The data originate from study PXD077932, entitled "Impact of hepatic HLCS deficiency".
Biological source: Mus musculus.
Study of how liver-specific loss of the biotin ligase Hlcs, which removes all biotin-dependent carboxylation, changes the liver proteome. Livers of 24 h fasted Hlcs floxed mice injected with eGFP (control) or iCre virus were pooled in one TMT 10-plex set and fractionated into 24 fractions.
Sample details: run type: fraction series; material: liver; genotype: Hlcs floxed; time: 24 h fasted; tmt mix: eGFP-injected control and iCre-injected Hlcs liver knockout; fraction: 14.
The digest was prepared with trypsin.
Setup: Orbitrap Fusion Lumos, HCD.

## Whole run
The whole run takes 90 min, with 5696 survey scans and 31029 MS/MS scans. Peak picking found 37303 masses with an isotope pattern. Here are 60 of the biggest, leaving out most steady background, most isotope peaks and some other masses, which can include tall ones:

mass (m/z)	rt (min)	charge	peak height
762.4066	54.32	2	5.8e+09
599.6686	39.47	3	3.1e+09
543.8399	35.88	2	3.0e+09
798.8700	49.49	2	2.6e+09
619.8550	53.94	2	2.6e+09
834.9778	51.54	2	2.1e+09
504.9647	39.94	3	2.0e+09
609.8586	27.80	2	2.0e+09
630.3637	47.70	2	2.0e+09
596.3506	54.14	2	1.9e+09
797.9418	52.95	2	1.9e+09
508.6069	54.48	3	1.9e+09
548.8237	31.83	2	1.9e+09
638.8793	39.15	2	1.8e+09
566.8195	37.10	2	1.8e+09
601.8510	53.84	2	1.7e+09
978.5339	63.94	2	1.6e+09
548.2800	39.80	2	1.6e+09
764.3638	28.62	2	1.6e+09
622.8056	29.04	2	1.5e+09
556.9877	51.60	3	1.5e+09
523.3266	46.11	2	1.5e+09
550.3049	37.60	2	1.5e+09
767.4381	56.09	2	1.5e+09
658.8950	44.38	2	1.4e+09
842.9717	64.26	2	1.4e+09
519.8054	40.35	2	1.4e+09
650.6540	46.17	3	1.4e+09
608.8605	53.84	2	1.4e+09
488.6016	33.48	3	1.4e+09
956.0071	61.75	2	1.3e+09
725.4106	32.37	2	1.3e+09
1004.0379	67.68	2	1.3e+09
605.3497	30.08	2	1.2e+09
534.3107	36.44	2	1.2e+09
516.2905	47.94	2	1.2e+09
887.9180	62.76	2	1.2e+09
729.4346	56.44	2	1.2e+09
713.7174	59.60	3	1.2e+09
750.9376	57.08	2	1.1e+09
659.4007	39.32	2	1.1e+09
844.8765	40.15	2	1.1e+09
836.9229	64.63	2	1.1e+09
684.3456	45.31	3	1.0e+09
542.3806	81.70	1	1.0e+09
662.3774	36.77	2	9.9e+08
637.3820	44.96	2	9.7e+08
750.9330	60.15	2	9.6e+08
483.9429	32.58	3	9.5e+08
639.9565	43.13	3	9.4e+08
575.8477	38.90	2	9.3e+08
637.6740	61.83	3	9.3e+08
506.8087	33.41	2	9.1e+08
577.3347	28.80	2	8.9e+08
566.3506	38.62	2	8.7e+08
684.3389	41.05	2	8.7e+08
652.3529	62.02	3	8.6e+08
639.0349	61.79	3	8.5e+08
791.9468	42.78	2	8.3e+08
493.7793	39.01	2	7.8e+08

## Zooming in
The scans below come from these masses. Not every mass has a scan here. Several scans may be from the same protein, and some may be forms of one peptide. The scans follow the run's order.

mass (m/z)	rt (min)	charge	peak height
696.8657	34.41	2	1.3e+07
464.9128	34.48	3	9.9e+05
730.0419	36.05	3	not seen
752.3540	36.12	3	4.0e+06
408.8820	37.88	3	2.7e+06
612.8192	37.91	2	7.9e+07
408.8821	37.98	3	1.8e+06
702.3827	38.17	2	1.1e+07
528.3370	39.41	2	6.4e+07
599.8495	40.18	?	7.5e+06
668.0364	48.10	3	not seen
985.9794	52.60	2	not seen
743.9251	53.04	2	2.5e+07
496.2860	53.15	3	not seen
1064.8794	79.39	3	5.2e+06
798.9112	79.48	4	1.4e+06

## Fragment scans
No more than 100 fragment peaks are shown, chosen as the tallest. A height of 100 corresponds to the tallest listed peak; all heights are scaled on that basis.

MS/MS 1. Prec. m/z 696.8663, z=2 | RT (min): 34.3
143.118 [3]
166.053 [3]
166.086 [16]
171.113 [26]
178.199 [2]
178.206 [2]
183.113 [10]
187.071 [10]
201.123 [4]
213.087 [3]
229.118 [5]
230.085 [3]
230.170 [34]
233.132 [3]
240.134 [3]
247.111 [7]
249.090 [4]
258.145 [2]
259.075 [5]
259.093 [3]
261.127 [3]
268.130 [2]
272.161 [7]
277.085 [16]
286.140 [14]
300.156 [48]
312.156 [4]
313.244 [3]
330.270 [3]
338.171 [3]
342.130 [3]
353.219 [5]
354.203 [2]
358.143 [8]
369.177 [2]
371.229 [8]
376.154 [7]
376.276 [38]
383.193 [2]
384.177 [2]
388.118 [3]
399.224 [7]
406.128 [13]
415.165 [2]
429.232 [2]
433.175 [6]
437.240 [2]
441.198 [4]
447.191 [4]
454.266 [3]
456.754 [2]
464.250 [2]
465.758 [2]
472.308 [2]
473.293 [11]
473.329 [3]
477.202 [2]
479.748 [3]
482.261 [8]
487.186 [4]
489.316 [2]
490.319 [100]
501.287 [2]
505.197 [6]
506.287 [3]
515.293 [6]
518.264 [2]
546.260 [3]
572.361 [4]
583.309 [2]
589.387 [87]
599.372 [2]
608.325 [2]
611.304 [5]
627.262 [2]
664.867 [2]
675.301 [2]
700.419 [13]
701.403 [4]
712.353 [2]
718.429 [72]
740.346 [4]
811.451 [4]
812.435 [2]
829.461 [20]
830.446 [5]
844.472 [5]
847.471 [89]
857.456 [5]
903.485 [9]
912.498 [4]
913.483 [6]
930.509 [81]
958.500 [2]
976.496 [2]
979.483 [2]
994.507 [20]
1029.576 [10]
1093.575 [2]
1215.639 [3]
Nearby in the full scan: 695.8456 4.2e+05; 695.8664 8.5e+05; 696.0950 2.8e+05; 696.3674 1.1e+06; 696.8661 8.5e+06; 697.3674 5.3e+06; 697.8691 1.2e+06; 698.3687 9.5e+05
Assignments: y1 376.276 | y2 490.319 | y3 589.387 | y4 718.429 | y5 847.471 | y6 994.507 | y7 1093.575 | b2 171.113 | b3 300.156 | b4 399.224 | b5 546.260 | b6 675.301 | y2-H2O 472.308 | y2-NH3 473.293 | y3-NH3 572.361 | y4-H2O 700.419 | y4-NH3 701.403 | y5-H2O 829.461 | y5-NH3 830.446 | y6-CH4SO 930.509 | y6-H2O 976.496 | y7-CH4SO 1029.576 | y9-CH4SO 1215.639 | b5-CH4SO 482.261 | b6-CH4SO 611.304 | b7-CH4SO 740.346 | a2 143.118 | a3 272.161 | a4 371.229 | a5 518.264 | precursor-CH4SO 2+ 664.867 | int GE 187.071 | int EV-CO 201.123 | int EV 229.118 | int VM[Oxidation] 247.111 | int M[Oxidation]E-CO 249.090 | int M[Oxidation]E-H2O 259.075 | int EE 259.093 | int GEV-H2O 268.130 | int M[Oxidation]E 277.085 | int GEV 286.140 | int EVM[Oxidation]-H2O 358.143 | int EVM[Oxidation] 376.154 | int M[Oxidation]EE-H2O 388.118 | int M[Oxidation]EE 406.128 | int GEVM[Oxidation] 433.175 | int EVM[Oxidation]E 505.197 | cleaved tag 230.170
Proposed sequence: LGEVM[Oxidation]EEVNK[TMT6plex], 0.99
Source protein: Shootin-1 (Shtn1, Q8K2Q9)

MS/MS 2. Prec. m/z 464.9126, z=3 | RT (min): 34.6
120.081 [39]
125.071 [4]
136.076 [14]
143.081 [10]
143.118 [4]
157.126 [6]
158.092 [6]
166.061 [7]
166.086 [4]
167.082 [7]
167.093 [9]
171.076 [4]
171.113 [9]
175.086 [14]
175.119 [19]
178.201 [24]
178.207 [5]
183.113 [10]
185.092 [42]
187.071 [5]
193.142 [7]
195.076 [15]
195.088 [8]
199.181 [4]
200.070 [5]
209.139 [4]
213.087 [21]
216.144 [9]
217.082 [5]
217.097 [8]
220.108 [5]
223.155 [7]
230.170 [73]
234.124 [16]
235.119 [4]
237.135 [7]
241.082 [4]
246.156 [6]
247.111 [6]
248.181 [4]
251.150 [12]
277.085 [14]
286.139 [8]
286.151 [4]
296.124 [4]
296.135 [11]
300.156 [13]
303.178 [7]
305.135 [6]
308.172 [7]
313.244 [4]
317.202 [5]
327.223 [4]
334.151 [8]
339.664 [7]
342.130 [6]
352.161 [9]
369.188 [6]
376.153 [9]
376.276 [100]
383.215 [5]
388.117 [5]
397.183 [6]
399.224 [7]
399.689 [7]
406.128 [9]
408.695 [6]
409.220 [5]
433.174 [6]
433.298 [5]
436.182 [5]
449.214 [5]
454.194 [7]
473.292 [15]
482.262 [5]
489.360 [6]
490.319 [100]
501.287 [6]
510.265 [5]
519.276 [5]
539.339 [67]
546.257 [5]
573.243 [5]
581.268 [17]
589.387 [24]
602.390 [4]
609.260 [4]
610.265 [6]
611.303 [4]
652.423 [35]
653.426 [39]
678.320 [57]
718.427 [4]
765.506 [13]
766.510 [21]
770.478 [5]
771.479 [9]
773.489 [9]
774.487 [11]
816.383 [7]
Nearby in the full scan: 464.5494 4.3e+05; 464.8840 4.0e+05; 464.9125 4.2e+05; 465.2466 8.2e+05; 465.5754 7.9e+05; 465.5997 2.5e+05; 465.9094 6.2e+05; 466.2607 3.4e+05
Same neutral mass as scan 1, at another charge and at about the same time. The peaks in common include scan 1's b2, b3, b4, b5, y1, y2, y3 and y4.
Assignments: y1 376.276 | y2 490.319 | y3 589.387 | y4 718.427 | b2 171.113 | b3 300.156 | b4 399.224 | b5 546.257 | y2-NH3 473.292 | b5-CH4SO 482.262 | b6-CH4SO 611.303 | a2 143.118 | int GEV 286.139 | int EVM[Oxidation] 376.153 | int M[Oxidation]EE-H2O 388.117 | int M[Oxidation]EE 406.128 | int GEVM[Oxidation] 433.174 | cleaved tag 230.170
Proposed sequence: LGEVM[Oxidation]EEVNK[TMT6plex], 0.99
Source protein: Shootin-1 (Shtn1, Q8K2Q9)

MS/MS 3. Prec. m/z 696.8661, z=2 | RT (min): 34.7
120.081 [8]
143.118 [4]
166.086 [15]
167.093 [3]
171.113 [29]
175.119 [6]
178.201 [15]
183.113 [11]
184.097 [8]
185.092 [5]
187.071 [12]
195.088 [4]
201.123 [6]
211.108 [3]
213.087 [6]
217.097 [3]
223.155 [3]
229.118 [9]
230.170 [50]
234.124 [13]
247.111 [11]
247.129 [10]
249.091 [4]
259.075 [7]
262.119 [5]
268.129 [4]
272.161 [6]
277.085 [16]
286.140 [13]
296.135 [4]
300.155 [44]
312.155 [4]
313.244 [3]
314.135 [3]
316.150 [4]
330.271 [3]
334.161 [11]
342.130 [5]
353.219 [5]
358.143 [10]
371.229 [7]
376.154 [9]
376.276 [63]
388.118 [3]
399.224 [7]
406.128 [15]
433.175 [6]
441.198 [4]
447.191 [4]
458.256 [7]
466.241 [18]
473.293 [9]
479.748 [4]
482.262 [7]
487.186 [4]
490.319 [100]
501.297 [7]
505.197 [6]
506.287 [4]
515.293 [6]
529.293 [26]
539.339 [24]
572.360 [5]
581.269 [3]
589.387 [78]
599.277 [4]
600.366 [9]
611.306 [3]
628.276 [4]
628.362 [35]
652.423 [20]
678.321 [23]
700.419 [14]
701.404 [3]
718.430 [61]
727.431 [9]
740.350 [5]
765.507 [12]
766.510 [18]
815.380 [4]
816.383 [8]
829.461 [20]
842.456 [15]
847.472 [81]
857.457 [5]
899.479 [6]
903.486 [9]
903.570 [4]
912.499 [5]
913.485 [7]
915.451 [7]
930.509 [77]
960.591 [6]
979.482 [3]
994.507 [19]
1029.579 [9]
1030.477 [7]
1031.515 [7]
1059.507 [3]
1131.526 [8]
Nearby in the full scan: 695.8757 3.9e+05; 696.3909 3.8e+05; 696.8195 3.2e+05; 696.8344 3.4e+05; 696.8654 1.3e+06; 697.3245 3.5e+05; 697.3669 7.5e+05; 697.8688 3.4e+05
Same precursor as scan 1 and at about the same time. Recurring here: scan 1's b3, b4, y1, y2, y3, y4, y5 and y6.
Assignments: y1 376.276 | y2 490.319 | y3 589.387 | y4 718.430 | y5 847.472 | y6 994.507 | b2 171.113 | b3 300.155 | b4 399.224 | y2-NH3 473.293 | y3-NH3 572.360 | y4-H2O 700.419 | y4-NH3 701.404 | y5-H2O 829.461 | y6-CH4SO 930.509 | y7-CH4SO 1029.579 | b5-CH4SO 482.262 | b6-CH4SO 611.306 | b7-CH4SO 740.350 | a2 143.118 | a3 272.161 | a4 371.229 | int GE 187.071 | int EV-CO 201.123 | int EV-H2O 211.108 | int EV 229.118 | int VM[Oxidation] 247.111 | int M[Oxidation]E-CO 249.091 | int M[Oxidation]E-H2O 259.075 | int GEV-H2O 268.129 | int M[Oxidation]E 277.085 | int GEV 286.140 | int EVM[Oxidation]-H2O 358.143 | int EVM[Oxidation] 376.154 | int M[Oxidation]EE-H2O 388.118 | int M[Oxidation]EE 406.128 | int GEVM[Oxidation] 433.175 | int EVM[Oxidation]E 505.197 | cleaved tag 230.170
Proposed sequence: LGEVM[Oxidation]EEVNK[TMT6plex], 0.99
Source protein: Shootin-1 (Shtn1, Q8K2Q9)

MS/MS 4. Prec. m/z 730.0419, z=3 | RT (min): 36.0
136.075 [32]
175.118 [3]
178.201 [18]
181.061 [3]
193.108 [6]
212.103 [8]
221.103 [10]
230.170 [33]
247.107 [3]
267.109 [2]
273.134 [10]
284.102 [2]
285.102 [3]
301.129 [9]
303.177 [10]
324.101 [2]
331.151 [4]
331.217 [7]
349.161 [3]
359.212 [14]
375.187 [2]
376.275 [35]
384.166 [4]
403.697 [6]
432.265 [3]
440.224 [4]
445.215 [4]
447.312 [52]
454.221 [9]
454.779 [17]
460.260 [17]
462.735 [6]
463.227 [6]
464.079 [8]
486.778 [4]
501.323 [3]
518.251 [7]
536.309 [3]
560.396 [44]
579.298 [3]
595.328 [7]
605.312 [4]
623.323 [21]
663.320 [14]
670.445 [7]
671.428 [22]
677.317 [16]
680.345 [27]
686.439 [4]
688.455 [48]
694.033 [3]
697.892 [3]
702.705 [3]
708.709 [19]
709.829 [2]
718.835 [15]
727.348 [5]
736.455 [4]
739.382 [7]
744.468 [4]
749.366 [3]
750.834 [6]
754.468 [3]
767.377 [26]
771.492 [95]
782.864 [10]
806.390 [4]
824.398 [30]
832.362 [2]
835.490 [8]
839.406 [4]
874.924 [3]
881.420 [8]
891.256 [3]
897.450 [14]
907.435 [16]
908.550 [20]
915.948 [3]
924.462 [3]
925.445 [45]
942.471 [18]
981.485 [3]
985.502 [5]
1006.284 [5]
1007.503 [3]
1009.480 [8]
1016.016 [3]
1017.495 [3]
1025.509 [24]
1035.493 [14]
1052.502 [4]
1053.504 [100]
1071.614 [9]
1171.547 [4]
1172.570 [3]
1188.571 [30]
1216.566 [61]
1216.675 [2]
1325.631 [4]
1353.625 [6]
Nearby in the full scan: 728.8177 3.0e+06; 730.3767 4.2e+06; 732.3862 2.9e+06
Assignments: y1 376.275 | y2 447.312 | y3 560.396 | y4 688.455 | y5 835.490 | y6 2+ 486.778 | b1 359.212 | b2 460.260 | b3 623.323 | b4 680.345 | b5 767.377 | b6 824.398 | b7 925.445 | b8 1053.504 | b9 1216.566 | b10 1353.625 | b10 2+ 677.317 | b11 2+ 750.834 | y4-H2O 670.445 | y4-NH3 671.428 | y5-CH4SO 771.492 | y6-CH4SO 908.550 | y6-CH4SO 2+ 454.779 | y7-CH4SO 1071.614 | b3-H2O 605.312 | b5-H2O 749.366 | b6-H2O 806.390 | b7-H2O 907.435 | b8-H2O 1035.493 | a1 331.217 | a2 432.265 | a3 595.328 | a5 739.382 | a7 897.450 | a8 1025.509 | a9 1188.571 | a10 1325.631 | precursor-CH4SO 3+ 708.709 | int YH-CO 273.134 | int HM[Oxidation] 285.102 | int YH 301.129 | immonium Y 136.075 | cleaved tag 230.170
Proposed sequence: [TMT6plex]-ETYGSGTQYHM[Oxidation]QLAK[TMT6plex], 0.99
Source protein: Vacuolar protein-sorting-associated protein 36 (Vps36, Q91XD6)

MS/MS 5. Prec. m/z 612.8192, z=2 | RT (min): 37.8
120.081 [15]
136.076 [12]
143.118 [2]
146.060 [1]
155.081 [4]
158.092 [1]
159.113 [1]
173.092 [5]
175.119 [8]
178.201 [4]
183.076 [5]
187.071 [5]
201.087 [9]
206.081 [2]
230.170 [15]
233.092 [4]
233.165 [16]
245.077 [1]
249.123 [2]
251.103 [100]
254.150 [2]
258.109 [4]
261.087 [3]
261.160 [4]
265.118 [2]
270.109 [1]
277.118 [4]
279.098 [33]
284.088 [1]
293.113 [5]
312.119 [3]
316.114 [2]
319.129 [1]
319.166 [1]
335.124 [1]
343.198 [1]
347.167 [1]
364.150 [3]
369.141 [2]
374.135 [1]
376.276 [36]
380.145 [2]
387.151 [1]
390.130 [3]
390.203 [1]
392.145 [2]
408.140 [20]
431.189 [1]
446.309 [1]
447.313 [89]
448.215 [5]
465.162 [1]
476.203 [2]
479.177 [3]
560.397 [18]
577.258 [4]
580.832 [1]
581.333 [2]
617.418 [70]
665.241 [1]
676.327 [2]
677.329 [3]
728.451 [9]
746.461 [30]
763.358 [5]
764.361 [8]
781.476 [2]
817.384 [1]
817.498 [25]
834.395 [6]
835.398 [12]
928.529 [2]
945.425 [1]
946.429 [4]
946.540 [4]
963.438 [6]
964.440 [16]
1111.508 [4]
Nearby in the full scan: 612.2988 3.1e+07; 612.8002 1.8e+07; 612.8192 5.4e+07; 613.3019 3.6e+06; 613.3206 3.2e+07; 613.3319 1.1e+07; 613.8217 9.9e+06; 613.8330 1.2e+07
Assignments: y1 376.276 | y2 447.313 | y3 560.397 | y4 617.418 | y5 746.461 | y6 817.498 | y7 946.540 | b2 279.098 | b3 408.140 | b4 479.177 | b6 665.241 | y5-H2O 728.451 | y7-H2O 928.529 | b2-H2O 261.087 | b3-H2O 390.130 | a2 251.103 | a3 380.145 | int EA-CO 173.092 | int EA-H2O 183.076 | int EG 187.071 | int EA 201.087 | int AEG 258.109 | int YE-CO 265.118 | int YE 293.113 | int YEA 364.150 | int EAEG 387.151 | immonium Y 136.076 | cleaved tag 230.170
Proposed sequence: DYEAEGIAK[TMT6plex], 0.99
Source protein: Methylcrotonoyl-CoA carboxylase beta chain, mitochondrial (Mccc2, Q3ULD5)

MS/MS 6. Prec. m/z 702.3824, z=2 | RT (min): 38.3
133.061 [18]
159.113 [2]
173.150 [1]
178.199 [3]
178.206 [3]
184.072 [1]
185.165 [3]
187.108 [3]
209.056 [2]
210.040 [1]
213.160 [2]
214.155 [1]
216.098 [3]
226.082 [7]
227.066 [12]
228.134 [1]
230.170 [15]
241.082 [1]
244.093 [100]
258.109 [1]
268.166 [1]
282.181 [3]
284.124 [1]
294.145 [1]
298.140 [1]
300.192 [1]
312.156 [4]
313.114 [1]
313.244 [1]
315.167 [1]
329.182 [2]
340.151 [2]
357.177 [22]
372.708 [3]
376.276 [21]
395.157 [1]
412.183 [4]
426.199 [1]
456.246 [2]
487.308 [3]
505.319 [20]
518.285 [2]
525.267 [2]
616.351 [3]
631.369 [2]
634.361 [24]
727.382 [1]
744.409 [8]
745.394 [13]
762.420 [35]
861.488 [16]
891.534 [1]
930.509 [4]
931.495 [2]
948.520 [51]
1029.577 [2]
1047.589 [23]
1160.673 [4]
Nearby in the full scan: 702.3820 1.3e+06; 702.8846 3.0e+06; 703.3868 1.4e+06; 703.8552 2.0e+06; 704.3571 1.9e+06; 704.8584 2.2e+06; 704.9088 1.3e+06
Assignments: y1 376.276 | y2 505.319 | y3 634.361 | y4 762.420 | y5 861.488 | y6 948.520 | y7 1047.589 | y8 1160.673 | b2 244.093 | b3 357.177 | b4 456.246 | y2-H2O 487.308 | y3-H2O 616.351 | y4-H2O 744.409 | y4-NH3 745.394 | y6-H2O 930.509 | y6-NH3 931.495 | y7-H2O 1029.577 | b2-H2O 226.082 | b2-NH3 227.066 | b3-NH3 340.151 | b5-H2O 525.267 | a2 216.098 | a3 329.182 | int VS-CO 159.113 | int IV-CO 185.165 | int VS 187.108 | int IV 213.160 | int VQ 228.134 | int QE 258.109 | int IVS-H2O 282.181 | int IVS 300.192 | int SVQ 315.167 | cleaved tag 230.170
Proposed sequence: DQIVSVQEEK[TMT6plex], 0.99
Source protein: Shootin-1 (Shtn1, Q8K2Q9)

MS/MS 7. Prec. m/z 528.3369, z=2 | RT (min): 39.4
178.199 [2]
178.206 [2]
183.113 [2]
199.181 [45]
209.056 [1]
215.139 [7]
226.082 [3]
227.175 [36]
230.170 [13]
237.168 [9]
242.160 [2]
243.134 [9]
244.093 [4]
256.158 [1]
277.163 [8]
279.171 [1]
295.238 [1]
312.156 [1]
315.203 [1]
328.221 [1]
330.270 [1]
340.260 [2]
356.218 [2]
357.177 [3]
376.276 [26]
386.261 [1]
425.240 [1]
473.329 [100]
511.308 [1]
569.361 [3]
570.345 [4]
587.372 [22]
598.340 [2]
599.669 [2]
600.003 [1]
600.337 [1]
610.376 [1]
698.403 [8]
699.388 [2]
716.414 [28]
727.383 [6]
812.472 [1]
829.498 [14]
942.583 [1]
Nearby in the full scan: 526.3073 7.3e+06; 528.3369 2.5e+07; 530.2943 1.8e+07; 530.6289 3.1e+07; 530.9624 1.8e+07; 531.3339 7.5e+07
Assignments: y1 376.276 | y2 473.329 | y3 587.372 | y4 716.414 | y5 829.498 | y6 942.583 | b2 227.175 | b3 340.260 | y3-H2O 569.361 | y3-NH3 570.345 | y4-H2O 698.403 | y4-NH3 699.388 | y5-NH3 812.472 | a2 199.181 | int IE-CO 215.139 | int EN-H2O 226.082 | int IE 243.134 | int EN 244.093 | int LIE 356.218 | int IEN 357.177 | cleaved tag 230.170
Proposed sequence: ILIENPK[TMT6plex], 0.70; else LLLENPK[TMT6plex], 0.30
Mass alone cannot separate the I and L versions.
Source protein: Isoleucine--tRNA ligase, cytoplasmic (Iars1, Q8BU30) (or a close relative)

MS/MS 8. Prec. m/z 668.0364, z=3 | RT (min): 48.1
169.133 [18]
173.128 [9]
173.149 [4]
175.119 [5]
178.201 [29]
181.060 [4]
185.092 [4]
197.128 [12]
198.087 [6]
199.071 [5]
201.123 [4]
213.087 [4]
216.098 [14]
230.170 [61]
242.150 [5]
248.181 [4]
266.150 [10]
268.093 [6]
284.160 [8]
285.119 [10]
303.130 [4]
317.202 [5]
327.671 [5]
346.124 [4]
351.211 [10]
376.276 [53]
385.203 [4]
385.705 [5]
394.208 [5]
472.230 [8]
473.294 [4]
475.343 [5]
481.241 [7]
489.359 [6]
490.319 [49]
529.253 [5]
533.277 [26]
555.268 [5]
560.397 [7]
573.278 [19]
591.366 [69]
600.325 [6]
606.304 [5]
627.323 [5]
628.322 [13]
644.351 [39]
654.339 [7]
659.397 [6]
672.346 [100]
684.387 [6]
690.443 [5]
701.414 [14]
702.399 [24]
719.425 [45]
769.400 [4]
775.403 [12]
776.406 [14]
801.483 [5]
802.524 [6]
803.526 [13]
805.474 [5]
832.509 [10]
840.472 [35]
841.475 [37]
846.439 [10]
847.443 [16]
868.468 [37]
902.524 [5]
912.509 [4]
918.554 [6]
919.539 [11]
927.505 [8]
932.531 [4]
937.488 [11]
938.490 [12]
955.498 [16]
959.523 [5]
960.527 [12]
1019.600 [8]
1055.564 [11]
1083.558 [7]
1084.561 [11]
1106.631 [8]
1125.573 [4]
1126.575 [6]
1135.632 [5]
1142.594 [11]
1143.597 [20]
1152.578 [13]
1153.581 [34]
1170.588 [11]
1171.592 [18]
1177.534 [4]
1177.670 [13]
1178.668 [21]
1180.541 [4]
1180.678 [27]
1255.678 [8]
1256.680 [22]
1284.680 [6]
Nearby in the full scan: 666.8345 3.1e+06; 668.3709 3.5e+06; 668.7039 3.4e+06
Assignments: y1 376.276 | y2 490.319 | y3 591.366 | y4 719.425 | y5 832.509 | y6 919.539 | b3 472.230 | b4 573.278 | b5 672.346 | b6 769.400 | b6 2+ 385.203 | b7 868.468 | b8 955.498 | b9 1083.558 | b10 1170.588 | y2-NH3 473.294 | y4-H2O 701.414 | y4-NH3 702.399 | y4-H2O 2+ 351.211 | b4-H2O 555.268 | b5-H2O 654.339 | b5-H2O 2+ 327.671 | b8-H2O 937.488 | b9-H2O 2+ 533.277 | b10-H2O 1152.578 | a5 644.351 | a7 840.472 | a8 927.505 | a9 1055.564 | a10 1142.594 | int VP-CO 169.133 | int TV-CO 173.128 | int VP 197.128 | int SQ-H2O 198.087 | int TV 201.123 | int SQ 216.098 | int LQ 242.150 | int PVS-H2O 266.150 | int PVS 284.160 | int SQS-H2O 285.119 | int SQS 303.130 | cleaved tag 230.170 | a7 iso1 841.475 | b8-H2O iso1 938.490
Proposed sequence: RWETVPVSQSLQTNK[TMT6plex], 0.99
Source protein: Vacuolar protein-sorting-associated protein 36 (Vps36, Q91XD6)

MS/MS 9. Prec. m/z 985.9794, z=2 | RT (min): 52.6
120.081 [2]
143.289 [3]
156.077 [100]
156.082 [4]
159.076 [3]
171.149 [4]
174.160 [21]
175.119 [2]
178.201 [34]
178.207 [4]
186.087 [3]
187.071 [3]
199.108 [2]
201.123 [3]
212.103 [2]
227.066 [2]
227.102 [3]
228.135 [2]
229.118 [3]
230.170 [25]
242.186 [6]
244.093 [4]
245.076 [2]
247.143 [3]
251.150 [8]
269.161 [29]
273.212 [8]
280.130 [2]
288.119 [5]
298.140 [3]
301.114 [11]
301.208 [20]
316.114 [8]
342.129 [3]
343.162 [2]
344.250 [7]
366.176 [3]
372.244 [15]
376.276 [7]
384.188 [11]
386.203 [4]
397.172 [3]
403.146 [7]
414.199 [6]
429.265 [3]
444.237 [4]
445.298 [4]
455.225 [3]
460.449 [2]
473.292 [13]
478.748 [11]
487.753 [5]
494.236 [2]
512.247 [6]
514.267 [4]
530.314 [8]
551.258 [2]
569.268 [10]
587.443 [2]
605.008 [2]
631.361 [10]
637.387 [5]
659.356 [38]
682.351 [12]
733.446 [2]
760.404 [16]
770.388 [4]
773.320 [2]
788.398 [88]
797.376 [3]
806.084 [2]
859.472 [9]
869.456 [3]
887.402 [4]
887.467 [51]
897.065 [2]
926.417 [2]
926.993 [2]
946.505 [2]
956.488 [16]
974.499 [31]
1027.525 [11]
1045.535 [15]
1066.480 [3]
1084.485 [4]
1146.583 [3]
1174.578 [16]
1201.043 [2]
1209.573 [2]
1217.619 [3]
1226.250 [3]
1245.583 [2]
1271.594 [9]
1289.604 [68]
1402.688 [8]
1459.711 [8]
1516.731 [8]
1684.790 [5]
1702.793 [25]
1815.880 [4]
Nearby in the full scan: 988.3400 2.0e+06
Assignments: y1 156.077 | y2 269.161 | y3 384.188 | y4 455.225 | y5 512.247 | y6 569.268 | y7 682.351 | y8 797.376 | y9 926.417 | y11 1084.485 | b1 301.208 | b2 372.244 | b3 473.292 | b4 530.314 | b5 659.356 | b6 788.398 | b7 887.467 | b8 974.499 | b9 1045.535 | b10 1174.578 | b11 1289.604 | b12 1402.688 | b13 1459.711 | b14 1516.731 | b16 1702.793 | b17 1815.880 | y2-H2O 251.150 | y3-H2O 366.176 | y5-H2O 494.236 | y6-H2O 551.258 | y11-H2O 1066.480 | b6-H2O 770.388 | b7-H2O 869.456 | b8-H2O 956.488 | b9-H2O 1027.525 | b11-H2O 1271.594 | b16-H2O 1684.790 | a1 273.212 | a2 344.250 | a3 445.298 | a5 631.361 | a6 760.404 | a7 859.472 | a8 946.505 | a10 1146.583 | int TG 159.076 | int GGA 186.087 | int GE 187.071 | int EV-CO 201.123 | int ED-H2O 227.066 | int LGG 228.135 | int EV 229.118 | int GAD 244.093 | int ED 245.076 | int TGE 288.119 | int GGAD 301.114 | int GEE 316.114 | int DLGG 343.162 | int SAED 403.146 | cleaved tag 230.170
Proposed sequence: [TMT6plex]-AATGEEVSAEDLGGADLH, 0.99
Source protein: Methylcrotonoyl-CoA carboxylase beta chain, mitochondrial (Mccc2, Q3ULD5)

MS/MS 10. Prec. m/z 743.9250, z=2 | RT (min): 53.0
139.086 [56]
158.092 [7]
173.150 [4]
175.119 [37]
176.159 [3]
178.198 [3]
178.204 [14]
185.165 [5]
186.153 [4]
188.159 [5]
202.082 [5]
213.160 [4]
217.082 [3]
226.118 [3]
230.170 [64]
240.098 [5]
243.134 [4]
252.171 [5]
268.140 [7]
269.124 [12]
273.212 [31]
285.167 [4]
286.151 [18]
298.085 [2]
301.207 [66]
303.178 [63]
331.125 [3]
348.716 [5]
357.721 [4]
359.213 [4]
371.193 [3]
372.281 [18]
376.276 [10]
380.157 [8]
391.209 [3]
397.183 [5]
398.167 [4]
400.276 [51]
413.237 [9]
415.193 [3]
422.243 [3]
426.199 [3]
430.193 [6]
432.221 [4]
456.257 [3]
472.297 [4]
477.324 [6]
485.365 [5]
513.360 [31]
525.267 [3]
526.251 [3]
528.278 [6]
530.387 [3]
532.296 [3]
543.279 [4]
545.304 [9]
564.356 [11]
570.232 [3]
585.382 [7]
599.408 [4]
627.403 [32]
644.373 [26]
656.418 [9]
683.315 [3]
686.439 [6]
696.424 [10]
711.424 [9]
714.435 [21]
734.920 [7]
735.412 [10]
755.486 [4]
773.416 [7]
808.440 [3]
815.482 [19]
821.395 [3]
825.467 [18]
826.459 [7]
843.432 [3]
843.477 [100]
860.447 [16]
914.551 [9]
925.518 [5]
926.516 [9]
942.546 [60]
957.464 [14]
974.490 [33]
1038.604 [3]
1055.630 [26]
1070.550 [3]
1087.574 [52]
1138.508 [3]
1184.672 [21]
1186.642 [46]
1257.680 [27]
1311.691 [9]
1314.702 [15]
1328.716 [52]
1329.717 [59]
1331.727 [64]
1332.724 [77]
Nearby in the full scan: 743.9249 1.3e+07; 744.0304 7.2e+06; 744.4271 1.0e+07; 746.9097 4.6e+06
Assignments: y1 175.119 | y2 303.178 | y3 432.221 | y4 545.304 | y5 644.373 | y6 773.416 | y7 860.447 | y8 974.490 | y9 1087.574 | y10 1186.642 | b1 301.207 | b2 400.276 | b3 513.360 | b4 627.403 | b5 714.435 | b6 843.477 | b7 942.546 | b8 1055.630 | b9 1184.672 | y1-NH3 158.092 | y2-H2O 285.167 | y2-NH3 286.151 | y3-NH3 415.193 | y4-NH3 528.278 | y8-NH3 957.464 | y9-NH3 1070.550 | b5-H2O 696.424 | b6-H2O 825.467 | b7-NH3 925.518 | b8-NH3 1038.604 | a1 273.212 | a2 372.281 | a3 485.365 | a4 599.408 | a5 686.439 | a6 815.482 | a7 914.551 | precursor-H2O 2+ 734.920 | precursor-NH3 2+ 735.412 | int VL-CO 185.165 | int NS 202.082 | int VL 213.160 | int SE 217.082 | int LE 243.134 | int NSE 331.125 | int LEQ 371.193 | int NSEV 430.193 | cleaved tag 230.170
Proposed sequence: [TMT6plex]-AVLNSEVLEQR, 0.99
Source protein: Shootin-1 (Shtn1, Q8K2Q9)

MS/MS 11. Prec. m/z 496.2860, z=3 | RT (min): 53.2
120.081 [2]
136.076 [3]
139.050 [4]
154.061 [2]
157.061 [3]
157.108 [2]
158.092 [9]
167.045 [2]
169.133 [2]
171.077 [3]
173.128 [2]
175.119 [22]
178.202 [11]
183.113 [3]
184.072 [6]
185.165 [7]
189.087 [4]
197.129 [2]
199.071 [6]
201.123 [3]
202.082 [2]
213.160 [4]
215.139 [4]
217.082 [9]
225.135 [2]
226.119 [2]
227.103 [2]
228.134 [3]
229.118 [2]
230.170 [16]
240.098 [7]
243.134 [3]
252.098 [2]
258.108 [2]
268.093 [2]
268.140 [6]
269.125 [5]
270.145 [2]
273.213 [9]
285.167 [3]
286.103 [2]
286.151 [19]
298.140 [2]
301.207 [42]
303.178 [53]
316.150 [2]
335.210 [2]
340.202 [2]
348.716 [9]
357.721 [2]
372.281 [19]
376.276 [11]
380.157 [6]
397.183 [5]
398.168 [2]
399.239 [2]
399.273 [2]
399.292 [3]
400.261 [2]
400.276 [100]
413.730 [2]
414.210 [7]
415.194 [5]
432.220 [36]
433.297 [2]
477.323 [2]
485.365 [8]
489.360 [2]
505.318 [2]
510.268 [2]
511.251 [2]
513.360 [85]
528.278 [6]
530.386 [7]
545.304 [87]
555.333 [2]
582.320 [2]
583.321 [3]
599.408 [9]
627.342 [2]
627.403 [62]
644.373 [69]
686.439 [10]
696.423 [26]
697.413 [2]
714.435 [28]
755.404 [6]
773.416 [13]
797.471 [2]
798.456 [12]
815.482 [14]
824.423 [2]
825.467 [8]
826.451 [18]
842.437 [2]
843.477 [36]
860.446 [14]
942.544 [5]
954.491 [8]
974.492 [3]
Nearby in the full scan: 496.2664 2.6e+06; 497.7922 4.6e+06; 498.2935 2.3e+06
The same neutral mass as scan 10, at another charge and at about the same time. The peaks in common include that scan's y1, y2, y3, y4, y5, y6, y7 and y8.
Assignments: y1 175.119 | y2 303.178 | y3 432.220 | y4 545.304 | y5 644.373 | y6 773.416 | y7 860.446 | y8 974.492 | b1 301.207 | b2 400.276 | b3 513.360 | b4 627.403 | b5 714.435 | b6 843.477 | b7 942.544 | y1-H2O 157.108 | y1-NH3 158.092 | y2-H2O 285.167 | y2-NH3 286.151 | y3-H2O 414.210 | y3-NH3 415.194 | y4-NH3 528.278 | y5-NH3 627.342 | y6-H2O 755.404 | y7-H2O 842.437 | b5-H2O 696.423 | b5-NH3 697.413 | b6-H2O 825.467 | b6-NH3 826.451 | a1 273.213 | a2 372.281 | a3 485.365 | a4 599.408 | a5 686.439 | a6 815.482 | int NS-H2O 184.072 | int VL-CO 185.165 | int SE-CO 189.087 | int SE-H2O 199.071 | int EV-CO 201.123 | int NS 202.082 | int VL 213.160 | int LE-CO 215.139 | int SE 217.082 | int LN 228.134 | int EV 229.118 | int EQ-H2O 240.098 | int LE 243.134 | int EQ 258.108 | int SEV-H2O 298.140 | int SEV 316.150 | cleaved tag 230.170
Proposed sequence: [TMT6plex]-AVLNSEVLEQR, 0.99
Source protein: Shootin-1 (Shtn1, Q8K2Q9)

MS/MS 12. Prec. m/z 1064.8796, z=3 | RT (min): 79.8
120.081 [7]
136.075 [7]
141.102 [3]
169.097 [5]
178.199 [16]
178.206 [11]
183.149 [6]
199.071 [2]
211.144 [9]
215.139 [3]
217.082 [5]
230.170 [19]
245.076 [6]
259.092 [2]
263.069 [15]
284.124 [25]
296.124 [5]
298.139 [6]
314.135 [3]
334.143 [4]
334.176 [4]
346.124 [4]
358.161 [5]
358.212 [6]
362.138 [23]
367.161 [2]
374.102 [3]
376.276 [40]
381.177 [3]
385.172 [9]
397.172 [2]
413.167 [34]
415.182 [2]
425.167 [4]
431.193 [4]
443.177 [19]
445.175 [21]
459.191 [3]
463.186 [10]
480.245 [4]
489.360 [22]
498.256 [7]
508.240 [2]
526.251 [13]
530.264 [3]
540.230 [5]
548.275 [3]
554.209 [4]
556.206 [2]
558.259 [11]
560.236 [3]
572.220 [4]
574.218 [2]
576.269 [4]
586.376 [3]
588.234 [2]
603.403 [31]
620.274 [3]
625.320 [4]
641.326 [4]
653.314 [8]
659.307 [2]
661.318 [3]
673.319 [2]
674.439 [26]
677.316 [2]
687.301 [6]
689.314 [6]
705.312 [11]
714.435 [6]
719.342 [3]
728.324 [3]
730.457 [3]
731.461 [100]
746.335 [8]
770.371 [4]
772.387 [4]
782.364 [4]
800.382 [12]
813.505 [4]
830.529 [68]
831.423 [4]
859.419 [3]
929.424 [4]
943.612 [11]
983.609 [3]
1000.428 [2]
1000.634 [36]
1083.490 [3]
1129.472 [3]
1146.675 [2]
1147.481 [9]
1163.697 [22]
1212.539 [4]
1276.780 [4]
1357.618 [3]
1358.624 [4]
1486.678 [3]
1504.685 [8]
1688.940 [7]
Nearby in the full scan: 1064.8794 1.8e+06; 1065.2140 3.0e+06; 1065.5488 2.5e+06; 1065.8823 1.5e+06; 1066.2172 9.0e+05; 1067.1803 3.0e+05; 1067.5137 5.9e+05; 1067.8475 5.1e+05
Assignments: y1 376.276 | y2 489.360 | y3 603.403 | y4 674.439 | y5 731.461 | y6 830.529 | y7 943.612 | y8 1000.634 | y9 1163.697 | y10 1276.780 | y14 1688.940 | b2 263.069 | b3 362.138 | b4 463.186 | b5 576.269 | b6 705.312 | b10 1147.481 | b12 1357.618 | b13 1504.685 | y3-NH3 586.376 | y5-NH3 714.435 | y6-NH3 813.505 | y8-NH3 983.609 | y9-NH3 1146.675 | b2-CH4SO 199.071 | b3-CH4SO 298.139 | b4-H2O 445.175 | b5-H2O 558.259 | b6-H2O 687.301 | b9-H2O 1000.428 | b10-CH4SO 1083.490 | b10-H2O 1129.472 | b13-H2O 1486.678 | a3 334.143 | a5 548.275 | a6 677.316 | int PA-CO 141.102 | int PA 169.097 | int PL-CO 183.149 | int PL 211.144 | int TI 215.139 | int SE 217.082 | int DE 245.076 | int EE 259.092 | int PAD 284.124 | int EPS-H2O 296.124 | int EPS 314.135 | int LYG 334.176 | int SEE 346.124 | int DEL 358.161 | int PLF 358.212 | int PADE 413.167 | int FPAD 431.193 | int EPSE 443.177 | int PADEL 526.251 | int PSEEP 540.230 | int PLFPAD 641.326 | int PSEEPL 653.314 | int PADELY 689.314 | immonium F 120.081 | immonium Y 136.075 | cleaved tag 230.170 | b12 iso1 1358.624
Proposed sequence: M[Oxidation]DVTIEPSEEPLFPADELYGIVGANLK[TMT6plex], 0.99
Source protein: Methylcrotonoyl-CoA carboxylase beta chain, mitochondrial (Mccc2, Q3ULD5)

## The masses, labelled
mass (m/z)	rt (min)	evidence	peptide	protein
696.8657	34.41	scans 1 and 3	LGEVM[Oxidation]EEVNK[TMT6plex]	Shtn1
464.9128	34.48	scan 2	LGEVM[Oxidation]EEVNK[TMT6plex]	Shtn1
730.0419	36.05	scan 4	[TMT6plex]-ETYGSGTQYHM[Oxidation]QLAK[TMT6plex]	Vps36
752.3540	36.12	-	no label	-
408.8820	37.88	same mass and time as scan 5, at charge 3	DYEAEGIAK[TMT6plex]	Mccc2
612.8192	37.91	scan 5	DYEAEGIAK[TMT6plex]	Mccc2
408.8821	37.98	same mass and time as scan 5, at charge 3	DYEAEGIAK[TMT6plex]	Mccc2
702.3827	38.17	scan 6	DQIVSVQEEK[TMT6plex]	Shtn1
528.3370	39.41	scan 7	ILIENPK[TMT6plex] (I or L uncertain)	Iars1 (or a close relative)
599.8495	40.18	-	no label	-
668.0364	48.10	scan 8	RWETVPVSQSLQTNK[TMT6plex]	Vps36
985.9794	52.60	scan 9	[TMT6plex]-AATGEEVSAEDLGGADLH	Mccc2
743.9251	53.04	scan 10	[TMT6plex]-AVLNSEVLEQR	Shtn1
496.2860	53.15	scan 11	[TMT6plex]-AVLNSEVLEQR	Shtn1
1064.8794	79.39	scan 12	M[Oxidation]DVTIEPSEEPLFPADELYGIVGANLK[TMT6plex]	Mccc2
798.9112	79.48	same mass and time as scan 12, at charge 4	M[Oxidation]DVTIEPSEEPLFPADELYGIVGANLK[TMT6plex]	Mccc2

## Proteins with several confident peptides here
- Scans 1, 2, 3, 6, 10 and 11: 3 peptides of Shootin-1 (Shtn1, Q8K2Q9). These scans cover residues 149-158, 172-181 and 187-197 of its 631 residues.
- Scans 4 and 8: 2 peptides of Vacuolar protein-sorting-associated protein 36 (Vps36, Q91XD6). These scans cover residues 130-144 and 233-247 of its 386 residues.
- Scans 5, 9 and 12: 3 peptides of Methylcrotonoyl-CoA carboxylase beta chain, mitochondrial (Mccc2, Q3ULD5). These scans cover residues 249-266, 300-326 and 412-420 of its 563 residues.